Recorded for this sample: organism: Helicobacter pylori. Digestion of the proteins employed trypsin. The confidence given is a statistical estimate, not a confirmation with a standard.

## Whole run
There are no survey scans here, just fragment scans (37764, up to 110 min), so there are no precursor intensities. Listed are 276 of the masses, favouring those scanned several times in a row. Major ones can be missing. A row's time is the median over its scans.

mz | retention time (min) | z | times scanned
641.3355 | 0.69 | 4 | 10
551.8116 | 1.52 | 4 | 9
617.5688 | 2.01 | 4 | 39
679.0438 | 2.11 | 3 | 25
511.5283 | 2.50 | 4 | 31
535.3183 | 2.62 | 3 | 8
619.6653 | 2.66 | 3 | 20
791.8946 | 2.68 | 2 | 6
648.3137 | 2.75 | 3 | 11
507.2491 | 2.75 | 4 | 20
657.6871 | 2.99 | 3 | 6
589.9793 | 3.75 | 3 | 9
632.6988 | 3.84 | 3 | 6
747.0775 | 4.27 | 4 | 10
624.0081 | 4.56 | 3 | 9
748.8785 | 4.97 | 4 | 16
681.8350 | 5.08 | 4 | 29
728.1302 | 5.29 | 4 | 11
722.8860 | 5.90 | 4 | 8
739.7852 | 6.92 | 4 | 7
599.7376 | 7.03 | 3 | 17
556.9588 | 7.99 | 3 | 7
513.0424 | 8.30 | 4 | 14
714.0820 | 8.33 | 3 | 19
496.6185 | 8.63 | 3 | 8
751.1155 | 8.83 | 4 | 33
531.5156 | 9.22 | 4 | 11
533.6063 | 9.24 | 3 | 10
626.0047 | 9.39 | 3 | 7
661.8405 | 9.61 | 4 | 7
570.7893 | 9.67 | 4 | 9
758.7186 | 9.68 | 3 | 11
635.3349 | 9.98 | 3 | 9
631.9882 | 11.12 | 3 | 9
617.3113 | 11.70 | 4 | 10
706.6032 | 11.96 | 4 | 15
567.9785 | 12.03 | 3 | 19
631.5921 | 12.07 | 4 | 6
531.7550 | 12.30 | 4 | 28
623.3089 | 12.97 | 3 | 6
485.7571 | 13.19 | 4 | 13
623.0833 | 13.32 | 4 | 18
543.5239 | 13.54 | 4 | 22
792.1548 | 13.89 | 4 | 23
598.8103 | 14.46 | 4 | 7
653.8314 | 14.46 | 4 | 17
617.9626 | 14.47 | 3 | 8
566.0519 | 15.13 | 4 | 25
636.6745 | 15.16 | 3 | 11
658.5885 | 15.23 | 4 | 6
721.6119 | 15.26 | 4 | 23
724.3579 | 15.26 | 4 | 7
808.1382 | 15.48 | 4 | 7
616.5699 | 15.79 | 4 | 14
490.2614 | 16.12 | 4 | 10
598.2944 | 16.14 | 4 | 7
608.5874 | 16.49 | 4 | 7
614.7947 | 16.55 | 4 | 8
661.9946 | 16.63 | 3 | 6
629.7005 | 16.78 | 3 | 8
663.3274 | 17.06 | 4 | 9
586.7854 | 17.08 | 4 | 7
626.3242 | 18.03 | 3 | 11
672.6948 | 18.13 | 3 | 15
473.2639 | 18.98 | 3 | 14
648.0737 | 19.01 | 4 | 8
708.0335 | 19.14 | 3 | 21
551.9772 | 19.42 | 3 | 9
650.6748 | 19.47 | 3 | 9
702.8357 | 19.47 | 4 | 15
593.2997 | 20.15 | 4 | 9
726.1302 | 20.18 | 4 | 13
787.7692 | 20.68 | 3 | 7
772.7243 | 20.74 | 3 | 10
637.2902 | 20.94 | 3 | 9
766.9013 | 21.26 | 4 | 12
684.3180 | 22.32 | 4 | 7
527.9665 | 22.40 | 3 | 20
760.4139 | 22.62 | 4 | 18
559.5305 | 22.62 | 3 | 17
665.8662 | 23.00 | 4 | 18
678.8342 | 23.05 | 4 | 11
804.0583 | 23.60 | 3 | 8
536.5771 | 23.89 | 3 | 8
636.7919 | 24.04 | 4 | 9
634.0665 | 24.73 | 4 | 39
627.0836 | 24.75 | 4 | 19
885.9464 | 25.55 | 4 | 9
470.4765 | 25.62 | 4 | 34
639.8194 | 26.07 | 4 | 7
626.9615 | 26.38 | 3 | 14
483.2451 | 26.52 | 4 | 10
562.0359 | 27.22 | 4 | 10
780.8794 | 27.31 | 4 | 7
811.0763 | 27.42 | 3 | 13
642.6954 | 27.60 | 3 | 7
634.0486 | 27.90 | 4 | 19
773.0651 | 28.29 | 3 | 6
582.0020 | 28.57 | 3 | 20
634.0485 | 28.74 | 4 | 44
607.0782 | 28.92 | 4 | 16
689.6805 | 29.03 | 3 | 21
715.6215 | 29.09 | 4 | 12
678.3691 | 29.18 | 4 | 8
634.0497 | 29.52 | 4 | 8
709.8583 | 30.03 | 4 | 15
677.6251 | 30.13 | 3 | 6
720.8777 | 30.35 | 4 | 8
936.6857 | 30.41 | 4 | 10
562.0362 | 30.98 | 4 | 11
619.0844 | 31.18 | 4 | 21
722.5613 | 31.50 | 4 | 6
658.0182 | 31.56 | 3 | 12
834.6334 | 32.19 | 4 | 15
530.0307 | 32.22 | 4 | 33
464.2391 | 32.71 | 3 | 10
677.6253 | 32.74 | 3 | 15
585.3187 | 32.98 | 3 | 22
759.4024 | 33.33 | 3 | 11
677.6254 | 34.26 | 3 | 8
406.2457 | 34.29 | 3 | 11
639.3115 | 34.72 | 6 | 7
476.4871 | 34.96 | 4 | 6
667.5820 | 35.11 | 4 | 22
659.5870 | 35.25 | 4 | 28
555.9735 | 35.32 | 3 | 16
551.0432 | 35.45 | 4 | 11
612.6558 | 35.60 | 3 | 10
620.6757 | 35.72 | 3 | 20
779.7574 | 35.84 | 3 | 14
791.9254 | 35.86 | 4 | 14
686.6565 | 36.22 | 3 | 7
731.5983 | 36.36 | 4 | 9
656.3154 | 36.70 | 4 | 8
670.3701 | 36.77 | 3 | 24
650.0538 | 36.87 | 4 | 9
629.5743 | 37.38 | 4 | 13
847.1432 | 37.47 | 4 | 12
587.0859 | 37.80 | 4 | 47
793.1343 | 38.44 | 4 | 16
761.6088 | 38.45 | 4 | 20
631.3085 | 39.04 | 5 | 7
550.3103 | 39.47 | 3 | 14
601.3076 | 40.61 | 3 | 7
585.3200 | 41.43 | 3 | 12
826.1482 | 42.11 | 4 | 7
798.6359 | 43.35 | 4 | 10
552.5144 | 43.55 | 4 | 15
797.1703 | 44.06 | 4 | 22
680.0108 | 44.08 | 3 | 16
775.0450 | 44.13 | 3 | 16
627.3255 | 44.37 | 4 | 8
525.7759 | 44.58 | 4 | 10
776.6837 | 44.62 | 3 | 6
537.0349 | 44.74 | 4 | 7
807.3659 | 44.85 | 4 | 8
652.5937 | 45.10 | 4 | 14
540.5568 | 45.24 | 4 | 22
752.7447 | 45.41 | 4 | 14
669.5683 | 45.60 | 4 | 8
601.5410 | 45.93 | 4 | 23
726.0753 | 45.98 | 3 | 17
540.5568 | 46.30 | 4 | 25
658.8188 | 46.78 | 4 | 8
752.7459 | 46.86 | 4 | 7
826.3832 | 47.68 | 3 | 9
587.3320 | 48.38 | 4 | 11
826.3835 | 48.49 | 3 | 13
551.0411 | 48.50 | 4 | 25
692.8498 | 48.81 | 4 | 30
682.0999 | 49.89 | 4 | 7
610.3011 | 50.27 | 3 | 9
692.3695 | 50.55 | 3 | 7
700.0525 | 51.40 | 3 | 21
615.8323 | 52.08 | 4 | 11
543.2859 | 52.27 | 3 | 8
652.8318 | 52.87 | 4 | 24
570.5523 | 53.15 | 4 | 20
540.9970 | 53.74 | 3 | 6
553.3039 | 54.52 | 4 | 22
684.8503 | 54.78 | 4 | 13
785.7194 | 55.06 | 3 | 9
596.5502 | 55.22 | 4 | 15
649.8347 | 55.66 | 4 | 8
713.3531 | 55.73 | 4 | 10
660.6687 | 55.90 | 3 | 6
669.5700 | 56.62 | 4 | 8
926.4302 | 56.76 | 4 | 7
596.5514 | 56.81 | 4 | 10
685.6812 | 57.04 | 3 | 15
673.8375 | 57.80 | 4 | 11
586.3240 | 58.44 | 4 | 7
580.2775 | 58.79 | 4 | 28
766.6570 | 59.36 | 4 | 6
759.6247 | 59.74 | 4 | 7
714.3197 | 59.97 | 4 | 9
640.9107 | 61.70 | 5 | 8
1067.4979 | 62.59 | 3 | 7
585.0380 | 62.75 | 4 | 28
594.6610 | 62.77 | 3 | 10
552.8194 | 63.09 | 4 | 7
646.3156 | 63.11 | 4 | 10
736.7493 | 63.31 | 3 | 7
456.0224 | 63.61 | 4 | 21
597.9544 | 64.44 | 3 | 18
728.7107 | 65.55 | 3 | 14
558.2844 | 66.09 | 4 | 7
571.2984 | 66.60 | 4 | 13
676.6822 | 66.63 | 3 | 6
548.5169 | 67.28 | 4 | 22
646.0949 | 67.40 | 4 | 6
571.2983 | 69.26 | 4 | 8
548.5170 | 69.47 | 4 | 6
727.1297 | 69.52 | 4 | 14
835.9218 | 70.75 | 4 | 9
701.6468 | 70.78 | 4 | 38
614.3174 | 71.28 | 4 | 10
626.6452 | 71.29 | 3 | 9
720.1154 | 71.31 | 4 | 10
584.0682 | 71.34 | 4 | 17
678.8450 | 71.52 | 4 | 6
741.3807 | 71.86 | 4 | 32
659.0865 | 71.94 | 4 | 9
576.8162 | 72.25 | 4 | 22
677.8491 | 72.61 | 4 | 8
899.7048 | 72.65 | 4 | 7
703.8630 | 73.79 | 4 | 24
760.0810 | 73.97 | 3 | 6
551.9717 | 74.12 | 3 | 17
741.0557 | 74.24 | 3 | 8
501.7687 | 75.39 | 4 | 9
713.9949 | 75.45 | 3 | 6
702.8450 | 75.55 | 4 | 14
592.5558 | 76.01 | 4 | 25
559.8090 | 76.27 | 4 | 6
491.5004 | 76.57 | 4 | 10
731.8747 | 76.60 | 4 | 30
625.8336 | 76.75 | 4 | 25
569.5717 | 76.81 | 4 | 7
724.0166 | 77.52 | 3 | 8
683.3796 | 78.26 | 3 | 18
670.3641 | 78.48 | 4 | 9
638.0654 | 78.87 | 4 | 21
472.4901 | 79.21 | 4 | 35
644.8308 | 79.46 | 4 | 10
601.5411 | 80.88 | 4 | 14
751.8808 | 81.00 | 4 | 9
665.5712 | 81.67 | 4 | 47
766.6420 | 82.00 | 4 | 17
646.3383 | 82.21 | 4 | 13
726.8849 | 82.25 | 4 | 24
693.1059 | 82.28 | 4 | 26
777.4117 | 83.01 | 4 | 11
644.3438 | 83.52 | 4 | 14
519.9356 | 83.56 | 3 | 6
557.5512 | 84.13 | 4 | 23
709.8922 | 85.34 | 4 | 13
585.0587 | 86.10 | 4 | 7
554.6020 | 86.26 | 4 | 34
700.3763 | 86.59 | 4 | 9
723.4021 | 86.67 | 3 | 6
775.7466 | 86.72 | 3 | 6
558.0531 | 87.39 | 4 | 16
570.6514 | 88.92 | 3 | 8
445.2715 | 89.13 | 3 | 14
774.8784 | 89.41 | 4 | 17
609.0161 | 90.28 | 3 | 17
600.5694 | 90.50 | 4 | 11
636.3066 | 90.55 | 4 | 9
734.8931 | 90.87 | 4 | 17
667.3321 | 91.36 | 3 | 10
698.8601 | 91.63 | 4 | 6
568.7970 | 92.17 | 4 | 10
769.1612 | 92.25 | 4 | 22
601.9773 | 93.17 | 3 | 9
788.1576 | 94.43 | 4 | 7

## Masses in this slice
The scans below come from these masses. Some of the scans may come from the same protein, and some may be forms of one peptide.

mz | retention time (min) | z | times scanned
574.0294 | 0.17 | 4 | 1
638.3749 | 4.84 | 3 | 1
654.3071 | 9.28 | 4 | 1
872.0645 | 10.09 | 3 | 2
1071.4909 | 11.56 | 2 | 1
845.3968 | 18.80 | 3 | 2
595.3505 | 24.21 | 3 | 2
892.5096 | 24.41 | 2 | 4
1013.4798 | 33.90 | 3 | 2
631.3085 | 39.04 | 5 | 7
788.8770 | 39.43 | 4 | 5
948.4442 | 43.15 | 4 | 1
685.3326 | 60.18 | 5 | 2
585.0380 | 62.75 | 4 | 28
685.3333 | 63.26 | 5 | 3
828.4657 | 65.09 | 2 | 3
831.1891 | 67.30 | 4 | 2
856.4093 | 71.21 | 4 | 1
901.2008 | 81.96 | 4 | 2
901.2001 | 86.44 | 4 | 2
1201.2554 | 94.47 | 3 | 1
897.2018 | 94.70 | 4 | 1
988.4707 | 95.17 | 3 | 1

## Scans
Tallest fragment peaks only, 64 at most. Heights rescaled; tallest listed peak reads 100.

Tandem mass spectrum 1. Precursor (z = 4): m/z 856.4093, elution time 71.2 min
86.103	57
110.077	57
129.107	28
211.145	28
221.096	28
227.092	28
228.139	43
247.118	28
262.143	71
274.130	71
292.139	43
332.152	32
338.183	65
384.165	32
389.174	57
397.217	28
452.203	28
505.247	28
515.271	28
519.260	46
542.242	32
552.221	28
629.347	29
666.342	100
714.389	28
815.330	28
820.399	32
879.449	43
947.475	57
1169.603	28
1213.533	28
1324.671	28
Interpreted peaks: {"y2 +DK": 262.14, "y6": 666.34, "b3 +VTH": 338.18, "b11": 1213.53, "internal IYQN": 519.26, "internal PISED": 542.24}
Assignment: VTHPISEDYGNVFEYGMIYQNLSVFSGLDK
Confidence: tentative

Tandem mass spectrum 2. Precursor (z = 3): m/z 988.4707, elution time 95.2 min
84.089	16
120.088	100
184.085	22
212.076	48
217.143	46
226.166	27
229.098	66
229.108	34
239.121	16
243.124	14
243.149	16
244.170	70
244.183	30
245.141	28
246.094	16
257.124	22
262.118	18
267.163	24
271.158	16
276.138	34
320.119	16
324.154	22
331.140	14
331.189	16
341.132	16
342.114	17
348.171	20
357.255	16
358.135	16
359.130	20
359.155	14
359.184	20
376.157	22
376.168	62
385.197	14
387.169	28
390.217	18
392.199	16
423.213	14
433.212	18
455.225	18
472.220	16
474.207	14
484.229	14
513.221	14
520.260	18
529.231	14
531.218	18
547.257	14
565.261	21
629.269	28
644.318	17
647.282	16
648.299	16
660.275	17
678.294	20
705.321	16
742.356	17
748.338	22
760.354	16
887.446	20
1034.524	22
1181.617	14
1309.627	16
Interpreted peaks: {"y2 +PK": 244.17, "y3 +I": 357.26, "y10": 1034.52, "y11 +F": 1181.62, "b2 +NN": 229.10, "b3 +F": 376.16, "b3-NH3": 359.13, "b4-NH3": 472.22, "b8-NH3": 742.36, "a3": 348.17, "internal GGM": 246.09, "internal FGDL": 433.21, "internal FNDP": 474.21, "internal PFFQ": 520.26}
Assignment: NNFIGGGVFNDPFFQQFFGDLGGMIPK
Confidence: tentative

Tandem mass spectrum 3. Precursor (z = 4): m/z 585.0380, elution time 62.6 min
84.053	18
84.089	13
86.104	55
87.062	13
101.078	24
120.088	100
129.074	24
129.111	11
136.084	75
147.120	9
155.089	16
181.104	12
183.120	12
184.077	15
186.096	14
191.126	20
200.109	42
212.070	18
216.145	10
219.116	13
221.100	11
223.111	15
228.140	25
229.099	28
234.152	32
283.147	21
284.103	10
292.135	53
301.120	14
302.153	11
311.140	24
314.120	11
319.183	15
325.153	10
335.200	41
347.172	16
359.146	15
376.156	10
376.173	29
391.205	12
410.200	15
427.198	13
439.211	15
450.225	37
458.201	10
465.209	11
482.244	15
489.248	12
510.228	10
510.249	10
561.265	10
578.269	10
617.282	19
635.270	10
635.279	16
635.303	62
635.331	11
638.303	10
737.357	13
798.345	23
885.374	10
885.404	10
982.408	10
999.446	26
Interpreted peaks: {"y3 +TSK": 335.20, "y4 +D": 450.23, "y5 +Q": 578.27, "y6 +G": 635.30, "y8 +SY": 885.40, "y9 +N": 999.45, "b4": 347.17, "b5 +Y": 510.23, "b6 +Q": 638.30, "b7 +V": 737.36, "y5-NH3": 561.27, "y6-H2O": 617.28, "y9-NH3": 982.41, "a5": 482.24}
Assignment: GAAFYQVINNFINSYGQDTSK
Confidence: good

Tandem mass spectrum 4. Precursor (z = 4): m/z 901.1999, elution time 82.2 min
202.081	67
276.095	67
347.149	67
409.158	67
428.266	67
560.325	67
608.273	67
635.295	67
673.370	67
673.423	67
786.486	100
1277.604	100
Interpreted peaks: {"y6": 560.33, "y8 +LI": 786.49, "b12": 1277.60}
Assignment: NMPQNSHAIGNIIGGFM[+15.9949]QANYNILSNLIVGAGTR
Confidence: tentative

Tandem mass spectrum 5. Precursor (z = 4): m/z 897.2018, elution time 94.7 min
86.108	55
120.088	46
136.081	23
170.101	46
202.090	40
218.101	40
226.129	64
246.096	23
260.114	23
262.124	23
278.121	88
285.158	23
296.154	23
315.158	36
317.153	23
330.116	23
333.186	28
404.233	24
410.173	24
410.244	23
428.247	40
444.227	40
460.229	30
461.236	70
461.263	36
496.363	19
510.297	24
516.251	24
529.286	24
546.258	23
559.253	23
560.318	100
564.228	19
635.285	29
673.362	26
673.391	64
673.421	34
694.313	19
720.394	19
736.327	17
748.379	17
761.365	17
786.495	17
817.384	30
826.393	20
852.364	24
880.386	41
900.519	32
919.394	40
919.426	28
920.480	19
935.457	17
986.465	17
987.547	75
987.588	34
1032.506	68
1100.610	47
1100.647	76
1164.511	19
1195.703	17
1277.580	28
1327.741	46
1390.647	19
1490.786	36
Interpreted peaks: {"y3 +GTR": 333.19, "y4 +A": 404.23, "y6 +VG": 560.32, "y7 +I": 673.39, "y8 +L": 786.50, "y9 +N": 900.52, "y10 +S": 987.55, "y11 +L": 1100.65, "b2 +NM": 246.10, "b8": 880.39, "b11 +IGN": 1164.51, "b16 2+": 826.39, "y5-NH3": 444.23, "y12-H2O": 1195.70, "b16-H2O 2+": 817.38, "internal IGN": 285.16, "internal NILS": 428.25, "internal PQNSHA": 635.29}
Assignment: NMPQNSHAIGNIIGGFMQANYNILSNLIVGAGTR
Confidence: good

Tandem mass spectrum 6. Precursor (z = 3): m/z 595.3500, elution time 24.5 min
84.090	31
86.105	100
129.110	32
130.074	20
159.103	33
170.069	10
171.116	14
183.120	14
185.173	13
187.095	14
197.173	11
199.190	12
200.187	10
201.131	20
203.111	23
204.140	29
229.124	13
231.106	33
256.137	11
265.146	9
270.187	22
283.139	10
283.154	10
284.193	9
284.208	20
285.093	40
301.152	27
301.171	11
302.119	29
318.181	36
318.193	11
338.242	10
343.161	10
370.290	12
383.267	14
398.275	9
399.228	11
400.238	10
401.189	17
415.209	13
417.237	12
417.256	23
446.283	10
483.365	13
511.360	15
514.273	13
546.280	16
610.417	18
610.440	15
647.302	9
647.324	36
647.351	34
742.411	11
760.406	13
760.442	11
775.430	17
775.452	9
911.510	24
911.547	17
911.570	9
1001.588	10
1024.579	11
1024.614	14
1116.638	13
Interpreted peaks: {"y3 +NGK": 318.18, "y5 +EV": 546.28, "y6 +T": 647.32, "y7 +I": 760.41, "b4": 398.28, "b5 +L": 511.36, "b6 +V": 610.44, "b8 +WD": 911.55, "b9 +L": 1024.61, "y3-NH3": 301.15, "y7-H2O": 742.41, "a5": 483.37}
Assignment: KVGILVWDLITEVNGK
Confidence: firm

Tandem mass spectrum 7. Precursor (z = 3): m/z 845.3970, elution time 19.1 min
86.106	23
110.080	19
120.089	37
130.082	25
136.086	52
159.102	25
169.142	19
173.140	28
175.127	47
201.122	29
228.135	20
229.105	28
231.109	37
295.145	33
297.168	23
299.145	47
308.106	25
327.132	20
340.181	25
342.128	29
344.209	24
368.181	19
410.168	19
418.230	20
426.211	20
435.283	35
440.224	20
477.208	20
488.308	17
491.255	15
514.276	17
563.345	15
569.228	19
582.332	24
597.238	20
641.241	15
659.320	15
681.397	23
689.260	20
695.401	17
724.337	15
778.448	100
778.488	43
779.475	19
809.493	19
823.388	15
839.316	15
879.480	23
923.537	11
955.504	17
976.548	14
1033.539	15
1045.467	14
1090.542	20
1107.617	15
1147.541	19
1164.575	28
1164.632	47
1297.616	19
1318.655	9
Interpreted peaks: {"y4": 582.33, "y5 +V": 681.40, "y6 +P": 778.45, "y7 +T": 879.48, "b2 +YY": 327.13, "y9-NH3": 1090.54, "b3-H2O": 410.17, "b7-H2O": 839.32}
Assignment: YYTEEGNWDLVGNNTPVFFIR
Confidence: good

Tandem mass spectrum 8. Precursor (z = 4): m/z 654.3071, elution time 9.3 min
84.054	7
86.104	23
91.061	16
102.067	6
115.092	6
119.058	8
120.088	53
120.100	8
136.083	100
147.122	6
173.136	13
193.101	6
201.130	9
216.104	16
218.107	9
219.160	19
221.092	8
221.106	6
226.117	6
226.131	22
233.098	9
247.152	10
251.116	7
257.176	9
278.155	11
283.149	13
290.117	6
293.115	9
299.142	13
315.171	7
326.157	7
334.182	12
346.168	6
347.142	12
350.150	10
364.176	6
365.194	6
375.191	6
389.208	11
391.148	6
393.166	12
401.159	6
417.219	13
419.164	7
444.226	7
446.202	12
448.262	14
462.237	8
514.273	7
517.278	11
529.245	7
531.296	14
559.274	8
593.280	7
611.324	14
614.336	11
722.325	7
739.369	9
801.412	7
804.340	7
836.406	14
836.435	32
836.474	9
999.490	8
Interpreted peaks: {"y2 +MK": 278.16, "y4 +GL": 448.26, "y5 +Y": 611.32, "y6 +Q": 739.37, "y7 +P": 836.44, "y8 +Y": 999.49, "b4": 462.24, "b5 +M": 593.28, "b4-H2O": 444.23, "b6-H2O": 722.33}
Assignment: FVTNMFYEGYSIYYPQYGLMK
Confidence: good

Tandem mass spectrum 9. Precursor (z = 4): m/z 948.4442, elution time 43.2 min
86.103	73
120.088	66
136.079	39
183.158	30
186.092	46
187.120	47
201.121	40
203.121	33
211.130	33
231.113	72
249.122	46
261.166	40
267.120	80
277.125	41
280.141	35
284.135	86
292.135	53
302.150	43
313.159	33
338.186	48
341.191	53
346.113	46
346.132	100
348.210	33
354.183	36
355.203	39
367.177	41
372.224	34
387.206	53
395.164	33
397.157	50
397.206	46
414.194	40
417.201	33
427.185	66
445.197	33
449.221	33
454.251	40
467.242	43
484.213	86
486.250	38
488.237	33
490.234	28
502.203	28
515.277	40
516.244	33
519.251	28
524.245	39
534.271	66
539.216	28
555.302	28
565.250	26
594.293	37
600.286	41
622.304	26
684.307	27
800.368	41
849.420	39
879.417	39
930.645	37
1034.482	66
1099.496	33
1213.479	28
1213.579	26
Interpreted peaks: -
Assignment: not identified

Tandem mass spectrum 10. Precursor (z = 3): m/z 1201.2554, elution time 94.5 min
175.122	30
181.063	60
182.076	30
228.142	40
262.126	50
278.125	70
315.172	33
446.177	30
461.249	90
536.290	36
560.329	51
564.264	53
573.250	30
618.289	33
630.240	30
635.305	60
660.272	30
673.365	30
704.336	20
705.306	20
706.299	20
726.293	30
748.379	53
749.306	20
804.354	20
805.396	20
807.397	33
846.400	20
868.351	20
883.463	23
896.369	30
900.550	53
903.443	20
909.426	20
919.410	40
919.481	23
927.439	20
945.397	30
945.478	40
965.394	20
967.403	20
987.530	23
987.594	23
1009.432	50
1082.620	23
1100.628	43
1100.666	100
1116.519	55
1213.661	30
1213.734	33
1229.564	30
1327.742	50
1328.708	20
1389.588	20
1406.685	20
Interpreted peaks: {"y5": 461.25, "y11": 1100.63, "y12 +I": 1213.73, "b8": 896.37, "b9 +I": 1009.43, "b13": 1406.69, "y3-H2O": 315.17, "y11-H2O": 1082.62, "b11-CH4SO": 1116.52}
Assignment: NM[+15.9949]PQNSHAIGNIIGGFMQANYNILSNLIVGAGTR
Confidence: tentative

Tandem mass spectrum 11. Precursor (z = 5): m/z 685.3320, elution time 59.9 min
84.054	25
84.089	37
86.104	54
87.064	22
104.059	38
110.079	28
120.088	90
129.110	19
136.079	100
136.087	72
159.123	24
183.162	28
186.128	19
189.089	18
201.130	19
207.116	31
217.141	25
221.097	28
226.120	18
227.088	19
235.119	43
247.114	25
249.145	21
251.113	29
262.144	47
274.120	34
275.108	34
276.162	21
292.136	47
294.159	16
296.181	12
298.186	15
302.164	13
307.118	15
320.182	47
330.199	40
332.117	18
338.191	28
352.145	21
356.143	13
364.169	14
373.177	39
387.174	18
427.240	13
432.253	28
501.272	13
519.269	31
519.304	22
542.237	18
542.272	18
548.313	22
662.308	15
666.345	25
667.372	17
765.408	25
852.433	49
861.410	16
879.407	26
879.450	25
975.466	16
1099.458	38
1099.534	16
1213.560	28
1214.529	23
Interpreted peaks: {"y2 +DK": 262.14, "y4 +GL": 432.25, "y5 +S": 519.27, "y6 +F": 666.35, "y7 +V": 765.41, "y8 +S": 852.43, "b5": 548.31, "b8 +SED": 879.41, "b11 +YGN": 1213.56, "y5-H2O": 501.27, "b8-H2O": 861.41}
Assignment: VTHPISEDYGNVFEYGMIYQNLSVFSGLDK
Confidence: good

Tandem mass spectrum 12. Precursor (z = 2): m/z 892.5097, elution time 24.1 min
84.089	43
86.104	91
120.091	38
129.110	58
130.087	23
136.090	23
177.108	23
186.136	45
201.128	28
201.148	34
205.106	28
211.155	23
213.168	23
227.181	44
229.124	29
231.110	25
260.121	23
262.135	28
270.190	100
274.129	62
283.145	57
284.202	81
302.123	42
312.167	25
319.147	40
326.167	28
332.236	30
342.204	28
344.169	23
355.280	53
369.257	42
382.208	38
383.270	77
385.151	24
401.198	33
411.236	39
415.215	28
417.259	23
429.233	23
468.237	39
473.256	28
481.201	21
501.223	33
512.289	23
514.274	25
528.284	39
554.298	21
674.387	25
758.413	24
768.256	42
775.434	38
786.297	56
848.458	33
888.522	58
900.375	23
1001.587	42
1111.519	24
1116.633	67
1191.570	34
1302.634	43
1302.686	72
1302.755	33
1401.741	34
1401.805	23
Interpreted peaks: {"y3 +GKK": 332.24, "y6 +EVN": 674.39, "y7 +T": 775.43, "y8 +I": 888.52, "y9 +L": 1001.59, "y10 +D": 1116.63, "y12 +VW": 1401.81, "b4": 383.27, "y1-NH3": 130.09, "y7-NH3": 758.41}
Assignment: VGILVWDLITEVNGKK
Confidence: good

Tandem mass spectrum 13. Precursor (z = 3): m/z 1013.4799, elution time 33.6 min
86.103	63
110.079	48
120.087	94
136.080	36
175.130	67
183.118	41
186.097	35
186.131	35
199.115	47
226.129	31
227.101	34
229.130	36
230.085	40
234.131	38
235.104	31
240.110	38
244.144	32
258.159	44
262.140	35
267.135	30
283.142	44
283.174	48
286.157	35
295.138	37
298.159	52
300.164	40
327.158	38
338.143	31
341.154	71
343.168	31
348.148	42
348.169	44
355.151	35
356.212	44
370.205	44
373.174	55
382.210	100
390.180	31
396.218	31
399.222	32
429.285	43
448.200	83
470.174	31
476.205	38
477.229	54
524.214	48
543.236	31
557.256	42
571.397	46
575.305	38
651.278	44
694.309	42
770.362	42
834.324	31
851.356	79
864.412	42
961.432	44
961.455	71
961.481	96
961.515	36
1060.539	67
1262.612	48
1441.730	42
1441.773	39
Interpreted peaks: {"y6": 694.31, "y8 +GI": 864.41, "y9 +P": 961.48, "y10 +V": 1060.54, "y14": 1441.73, "b2 +PE": 227.10, "b5 +NYF": 651.28, "b7 +AE": 851.36, "b7-NH3": 834.32}
Assignment: PENYFAEVEQAAFTPANVVPGIGYSPDR
Confidence: good

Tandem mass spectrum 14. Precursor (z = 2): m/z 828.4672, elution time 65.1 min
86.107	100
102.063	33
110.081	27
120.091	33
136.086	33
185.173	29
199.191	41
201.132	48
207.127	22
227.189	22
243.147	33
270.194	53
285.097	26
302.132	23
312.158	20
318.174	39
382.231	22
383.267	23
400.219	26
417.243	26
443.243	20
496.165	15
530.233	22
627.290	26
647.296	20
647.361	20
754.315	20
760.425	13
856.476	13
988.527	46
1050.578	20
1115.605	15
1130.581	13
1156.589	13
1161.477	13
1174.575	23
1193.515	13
Relative to scan 12, this peptide measures about 128.08 Da lighter. Shared peaks include scan 12's b4. Moved by the same mass: that scan's y8 to 760.43 (y7 here), y10 to 988.53 (y9 here).
Interpreted peaks: {"y3 +NGK": 318.17, "y4 +V": 417.24, "y7 +ITE": 760.43, "y9 +DL": 988.53, "b4": 383.27, "y4-NH3": 400.22, "y8-NH3": 856.48, "y10-H2O": 1156.59}
Assignment: VGILVWDLITEVNGK
Confidence: good

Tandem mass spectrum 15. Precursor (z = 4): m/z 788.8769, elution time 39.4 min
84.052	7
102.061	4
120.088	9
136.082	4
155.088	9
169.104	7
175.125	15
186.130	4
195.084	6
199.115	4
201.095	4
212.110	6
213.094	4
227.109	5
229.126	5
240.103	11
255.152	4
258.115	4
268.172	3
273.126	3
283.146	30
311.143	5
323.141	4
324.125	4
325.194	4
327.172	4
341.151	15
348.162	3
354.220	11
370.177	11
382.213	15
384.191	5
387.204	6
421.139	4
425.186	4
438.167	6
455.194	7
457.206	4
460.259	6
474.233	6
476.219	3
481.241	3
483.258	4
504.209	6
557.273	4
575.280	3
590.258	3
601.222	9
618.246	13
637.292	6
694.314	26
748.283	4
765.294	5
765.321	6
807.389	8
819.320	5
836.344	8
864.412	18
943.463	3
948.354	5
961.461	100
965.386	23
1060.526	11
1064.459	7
Against scan 13, this peptide measures about 114.06 Da heavier. The peaks in common include that scan's y6, y8, y9 and y10. Moved by the same mass: scan 13's b5 to 765.32 (b6 here).
Interpreted peaks: {"y3 +PDR": 387.20, "y4 +S": 474.23, "y5 +Y": 637.29, "y6 +G": 694.31, "y7 +I": 807.39, "y8 +G": 864.41, "y9 +P": 961.46, "y9 2+": 481.24, "y10 +V": 1060.53, "b3 +NPE": 341.15, "b4 +N": 455.19, "b5 +Y": 618.25, "b6 +F": 765.32, "b7 +A": 836.34, "b8 +E": 965.39, "b9 +V": 1064.46, "y3-NH3": 370.18, "y4-NH3": 457.21, "y9-H2O": 943.46, "b3-H2O": 323.14, "b3-NH3": 324.13, "b4-NH3": 438.17, "b5-NH3": 601.22, "b6-NH3": 748.28, "b7-NH3": 819.32, "b8-NH3": 948.35, "a5": 590.26, "internal PENY": 504.21, "internal PGIGYS": 575.28}
Assignment: NPENYFAEVEQAAFTPANVVPGIGYSPDR
Confidence: firm

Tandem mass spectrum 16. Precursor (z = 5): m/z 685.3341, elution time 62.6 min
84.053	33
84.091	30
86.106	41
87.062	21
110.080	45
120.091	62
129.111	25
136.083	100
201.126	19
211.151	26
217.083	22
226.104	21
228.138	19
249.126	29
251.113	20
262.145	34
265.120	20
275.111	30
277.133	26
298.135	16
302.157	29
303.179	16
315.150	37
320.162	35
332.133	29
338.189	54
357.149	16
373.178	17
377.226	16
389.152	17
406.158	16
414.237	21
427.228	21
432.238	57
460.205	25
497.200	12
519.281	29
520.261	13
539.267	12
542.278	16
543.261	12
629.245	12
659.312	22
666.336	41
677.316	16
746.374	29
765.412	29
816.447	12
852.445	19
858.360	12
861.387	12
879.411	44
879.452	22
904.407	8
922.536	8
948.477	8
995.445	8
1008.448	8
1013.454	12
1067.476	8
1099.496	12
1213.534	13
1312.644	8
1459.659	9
The same precursor as scan 11, but 3 min later. Shared peaks include that scan's b8, b11, y2, y5, y6, y7 and y8.
Interpreted peaks: {"y2 +DK": 262.15, "y4 +GL": 432.24, "y5 +S": 519.28, "y6 +F": 666.34, "y7 +V": 765.41, "y8 +S": 852.45, "b2 +VT": 201.13, "b8": 879.41, "b10 +YG": 1099.50, "b11 +N": 1213.53, "b13 +VF": 1459.66, "y4-H2O": 414.24, "y9-NH3": 948.48, "b7-H2O": 746.37, "b8-H2O": 861.39, "internal FEYG": 497.20}
Assignment: VTHPISEDYGNVFEYGMIYQNLSVFSGLDK
Confidence: good

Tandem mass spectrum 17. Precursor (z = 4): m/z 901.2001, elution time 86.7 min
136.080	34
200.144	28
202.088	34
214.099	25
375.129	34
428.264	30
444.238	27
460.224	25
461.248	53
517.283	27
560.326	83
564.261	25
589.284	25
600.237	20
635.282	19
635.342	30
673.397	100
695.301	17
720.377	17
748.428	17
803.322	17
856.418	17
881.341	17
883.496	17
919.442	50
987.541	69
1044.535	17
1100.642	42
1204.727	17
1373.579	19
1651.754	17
Interpreted peaks: {"y5": 461.25, "y6 +V": 560.33, "y7 +I": 673.40, "y10 +SNL": 987.54, "y11 +L": 1100.64, "y30 3+": 1044.54, "y9-NH3": 883.50}
Assignment: NMPQNSHAIGNIIGGFM[+15.9949]QANYNILSNLIVGAGTR
Confidence: speculative
Also possible: NM[+15.9949]PQNSHAIGNIIGGFMQANYNILSNLIVGAGTR [speculative]
Positional isomers that this scan does not fully resolve.

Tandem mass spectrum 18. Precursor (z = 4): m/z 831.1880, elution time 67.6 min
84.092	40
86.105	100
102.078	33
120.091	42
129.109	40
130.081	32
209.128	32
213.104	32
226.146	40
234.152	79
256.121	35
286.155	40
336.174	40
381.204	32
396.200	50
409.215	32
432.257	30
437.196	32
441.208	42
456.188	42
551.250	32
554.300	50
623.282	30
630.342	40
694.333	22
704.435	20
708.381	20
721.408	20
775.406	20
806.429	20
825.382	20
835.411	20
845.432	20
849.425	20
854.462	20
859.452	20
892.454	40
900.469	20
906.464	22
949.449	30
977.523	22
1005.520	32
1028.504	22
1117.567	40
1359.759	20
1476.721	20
Interpreted peaks: -
Assignment: no peptide assigned

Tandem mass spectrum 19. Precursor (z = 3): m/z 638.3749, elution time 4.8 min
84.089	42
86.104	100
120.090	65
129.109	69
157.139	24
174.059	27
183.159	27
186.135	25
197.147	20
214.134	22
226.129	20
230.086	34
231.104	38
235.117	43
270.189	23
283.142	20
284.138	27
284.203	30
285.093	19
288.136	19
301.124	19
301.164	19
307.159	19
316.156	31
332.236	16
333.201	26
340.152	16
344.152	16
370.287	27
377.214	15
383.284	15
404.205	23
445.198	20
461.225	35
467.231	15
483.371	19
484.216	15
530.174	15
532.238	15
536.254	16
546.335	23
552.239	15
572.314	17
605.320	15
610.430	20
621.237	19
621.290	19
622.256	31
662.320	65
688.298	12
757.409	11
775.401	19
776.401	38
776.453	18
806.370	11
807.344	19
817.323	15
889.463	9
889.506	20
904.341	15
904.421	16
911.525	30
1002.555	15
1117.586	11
Interpreted peaks: -
Assignment: unknown

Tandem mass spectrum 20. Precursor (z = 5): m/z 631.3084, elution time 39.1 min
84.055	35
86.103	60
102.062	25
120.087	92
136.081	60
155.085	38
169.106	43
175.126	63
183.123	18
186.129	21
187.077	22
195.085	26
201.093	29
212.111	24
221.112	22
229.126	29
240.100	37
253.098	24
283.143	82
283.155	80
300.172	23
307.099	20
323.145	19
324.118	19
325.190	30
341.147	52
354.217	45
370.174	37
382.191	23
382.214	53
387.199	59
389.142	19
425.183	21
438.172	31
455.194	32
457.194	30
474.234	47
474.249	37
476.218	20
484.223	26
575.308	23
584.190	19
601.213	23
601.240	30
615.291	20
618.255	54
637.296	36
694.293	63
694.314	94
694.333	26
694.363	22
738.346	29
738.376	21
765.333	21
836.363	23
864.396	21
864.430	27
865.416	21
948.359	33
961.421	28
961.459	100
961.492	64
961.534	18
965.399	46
The same neutral mass as scan 15, in a different charge state and at about the same time. The peaks in common include that scan's b7, b8, y3, y4, y5, y6, y8 and y9.
Interpreted peaks: {"y3 +PDR": 387.20, "y4 +S": 474.23, "y5 +Y": 637.30, "y6 +G": 694.31, "y8 +GI": 864.43, "y9 +P": 961.46, "b3 +NPE": 341.15, "b4 +N": 455.19, "b5 +Y": 618.26, "b6 +F": 765.33, "b7 +A": 836.36, "b8 +E": 965.40, "y3-NH3": 370.17, "b3-NH3": 324.12, "b4-NH3": 438.17, "b5-NH3": 601.21, "b8-NH3": 948.36, "internal PAN": 283.14, "internal PGIG": 325.19, "internal NYF": 425.18}
Assignment: NPENYFAEVEQAAFTPANVVPGIGYSPDR
Confidence: good

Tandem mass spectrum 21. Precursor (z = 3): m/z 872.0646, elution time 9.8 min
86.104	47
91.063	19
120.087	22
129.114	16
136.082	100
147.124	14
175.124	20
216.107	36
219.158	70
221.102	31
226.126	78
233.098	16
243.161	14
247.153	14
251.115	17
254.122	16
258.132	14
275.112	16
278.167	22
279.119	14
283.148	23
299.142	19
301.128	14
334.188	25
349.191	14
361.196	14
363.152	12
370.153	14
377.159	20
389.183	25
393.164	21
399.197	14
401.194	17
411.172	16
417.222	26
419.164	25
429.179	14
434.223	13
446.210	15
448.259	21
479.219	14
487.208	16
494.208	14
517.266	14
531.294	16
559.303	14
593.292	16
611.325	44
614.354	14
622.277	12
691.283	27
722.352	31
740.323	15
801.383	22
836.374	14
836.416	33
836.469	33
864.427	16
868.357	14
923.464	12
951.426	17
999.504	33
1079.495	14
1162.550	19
The same neutral mass as scan 8, at another charge. Shared peaks include that scan's y4, y5 and y8.
Interpreted peaks: {"y4": 448.26, "y5 +Y": 611.33, "y8 +YPQ": 999.50, "y9 +Y": 1162.55, "y6-NH3": 722.35}
Assignment: FVTNMFYEGYSIYYPQYGLMK
Confidence: tentative

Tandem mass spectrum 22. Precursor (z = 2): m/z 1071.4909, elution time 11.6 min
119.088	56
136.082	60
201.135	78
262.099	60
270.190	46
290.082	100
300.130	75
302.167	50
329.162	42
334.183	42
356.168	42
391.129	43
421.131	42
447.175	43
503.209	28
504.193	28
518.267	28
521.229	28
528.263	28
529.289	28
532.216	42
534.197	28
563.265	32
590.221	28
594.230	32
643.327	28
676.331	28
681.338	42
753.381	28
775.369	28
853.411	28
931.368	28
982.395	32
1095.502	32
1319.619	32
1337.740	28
Interpreted peaks: {"y5": 681.34, "y7 +GD": 853.41, "y9 +LE": 1095.50, "b3 +TC[+57.0215]E": 391.13, "y11-H2O": 1319.62}
Assignment: TC[+57.0215]EMLGIELLEGDYELEK
Confidence: tentative

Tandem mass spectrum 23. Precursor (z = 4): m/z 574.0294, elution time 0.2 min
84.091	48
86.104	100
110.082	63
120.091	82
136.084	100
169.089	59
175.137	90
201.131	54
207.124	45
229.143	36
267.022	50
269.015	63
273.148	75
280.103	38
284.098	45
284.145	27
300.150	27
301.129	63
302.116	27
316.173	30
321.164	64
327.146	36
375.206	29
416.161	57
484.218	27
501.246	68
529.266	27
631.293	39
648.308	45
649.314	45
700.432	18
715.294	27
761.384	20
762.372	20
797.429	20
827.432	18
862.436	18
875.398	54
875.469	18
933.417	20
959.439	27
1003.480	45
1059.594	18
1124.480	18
Interpreted peaks: {"y3 +YYR": 501.25, "y4 +F": 648.31, "y5 +I": 761.38, "y7 +QN": 1003.48, "b2 +NW": 301.13, "b3 +D": 416.16, "y3-NH3": 484.22, "y4-NH3": 631.29, "b2-NH3": 284.10}
Assignment: NWDILAYYNHQNIFYYR
Confidence: good

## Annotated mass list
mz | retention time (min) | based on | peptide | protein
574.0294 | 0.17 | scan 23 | NWDILAYYNHQNIFYYR | TonB-dependent receptor (A0AB36KEU0)
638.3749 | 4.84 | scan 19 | unknown | -
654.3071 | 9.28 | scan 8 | FVTNMFYEGYSIYYPQYGLMK | TonB-dependent receptor (A0AB36KEU0)
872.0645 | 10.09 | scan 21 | FVTNMFYEGYSIYYPQYGLMK (uncertain) | TonB-dependent receptor (A0AB36KEU0), if the peptide is right
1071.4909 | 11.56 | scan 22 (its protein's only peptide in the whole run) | TC[+57.0215]EMLGIELLEGDYELEK (uncertain) | a variant or close relative of queH, if the peptide is right (rests on one peptide)
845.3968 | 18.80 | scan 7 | YYTEEGNWDLVGNNTPVFFIR | Catalase (A0A7K1P2A7)
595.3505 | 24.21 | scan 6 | KVGILVWDLITEVNGK | htrA
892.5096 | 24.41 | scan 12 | VGILVWDLITEVNGKK | htrA
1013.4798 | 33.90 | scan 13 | PENYFAEVEQAAFTPANVVPGIGYSPDR | Catalase (A0A7K1P2A7)
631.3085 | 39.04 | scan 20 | NPENYFAEVEQAAFTPANVVPGIGYSPDR | Catalase (A0A7K1P2A7)
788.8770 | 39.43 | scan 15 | NPENYFAEVEQAAFTPANVVPGIGYSPDR | Catalase (A0A7K1P2A7)
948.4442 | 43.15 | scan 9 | unknown | -
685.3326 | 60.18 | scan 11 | VTHPISEDYGNVFEYGMIYQNLSVFSGLDK | TonB-dependent receptor (A0AB36KEU0)
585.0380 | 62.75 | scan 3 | GAAFYQVINNFINSYGQDTSK | TonB-dependent receptor (A0AB36KEU0)
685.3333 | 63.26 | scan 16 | VTHPISEDYGNVFEYGMIYQNLSVFSGLDK | TonB-dependent receptor (A0AB36KEU0)
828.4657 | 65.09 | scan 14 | VGILVWDLITEVNGK | htrA
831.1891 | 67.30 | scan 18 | unknown | -
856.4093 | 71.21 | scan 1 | VTHPISEDYGNVFEYGMIYQNLSVFSGLDK (uncertain) | TonB-dependent receptor (A0AB36KEU0), if the peptide is right
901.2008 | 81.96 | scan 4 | NMPQNSHAIGNIIGGFM[+15.9949]QANYNILSNLIVGAGTR (uncertain) | TonB-dependent receptor (A0AB36KEU0), if the peptide is right
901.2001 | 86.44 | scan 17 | NMPQNSHAIGNIIGGFM[+15.9949]QANYNILSNLIVGAGTR (only a guess) | TonB-dependent receptor (A0AB36KEU0), if the peptide is right
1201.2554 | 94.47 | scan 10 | NM[+15.9949]PQNSHAIGNIIGGFMQANYNILSNLIVGAGTR (uncertain) | TonB-dependent receptor (A0AB36KEU0), if the peptide is right
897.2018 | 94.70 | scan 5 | NMPQNSHAIGNIIGGFMQANYNILSNLIVGAGTR | TonB-dependent receptor (A0AB36KEU0)
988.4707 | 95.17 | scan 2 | NNFIGGGVFNDPFFQQFFGDLGGMIPK (uncertain) | htrA, if the peptide is right

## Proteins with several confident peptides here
- Scans 3, 5, 8, 11, 16 and 23: 5 peptides of TonB-dependent receptor (B0X41_01930, A0AB36KEU0). These scans cover residues 185-201, 458-487, 533-566, 654-674 and 762-782 of its 863 residues. Scans 1, 4, 10, 17 and 21 may belong here too.
- Scans 6, 12 and 14: 3 peptides of HtrA (htrA, A0A5P6A8C4). These scans cover residues 311-327 of its 476 residues. Scan 2 may belong here too.
- Scans 7, 13, 15 and 20: 3 peptides of Catalase (F7218_07010, A0A7K1P2A7). These scans cover residues 117-137 and 302-330 of its 505 residues.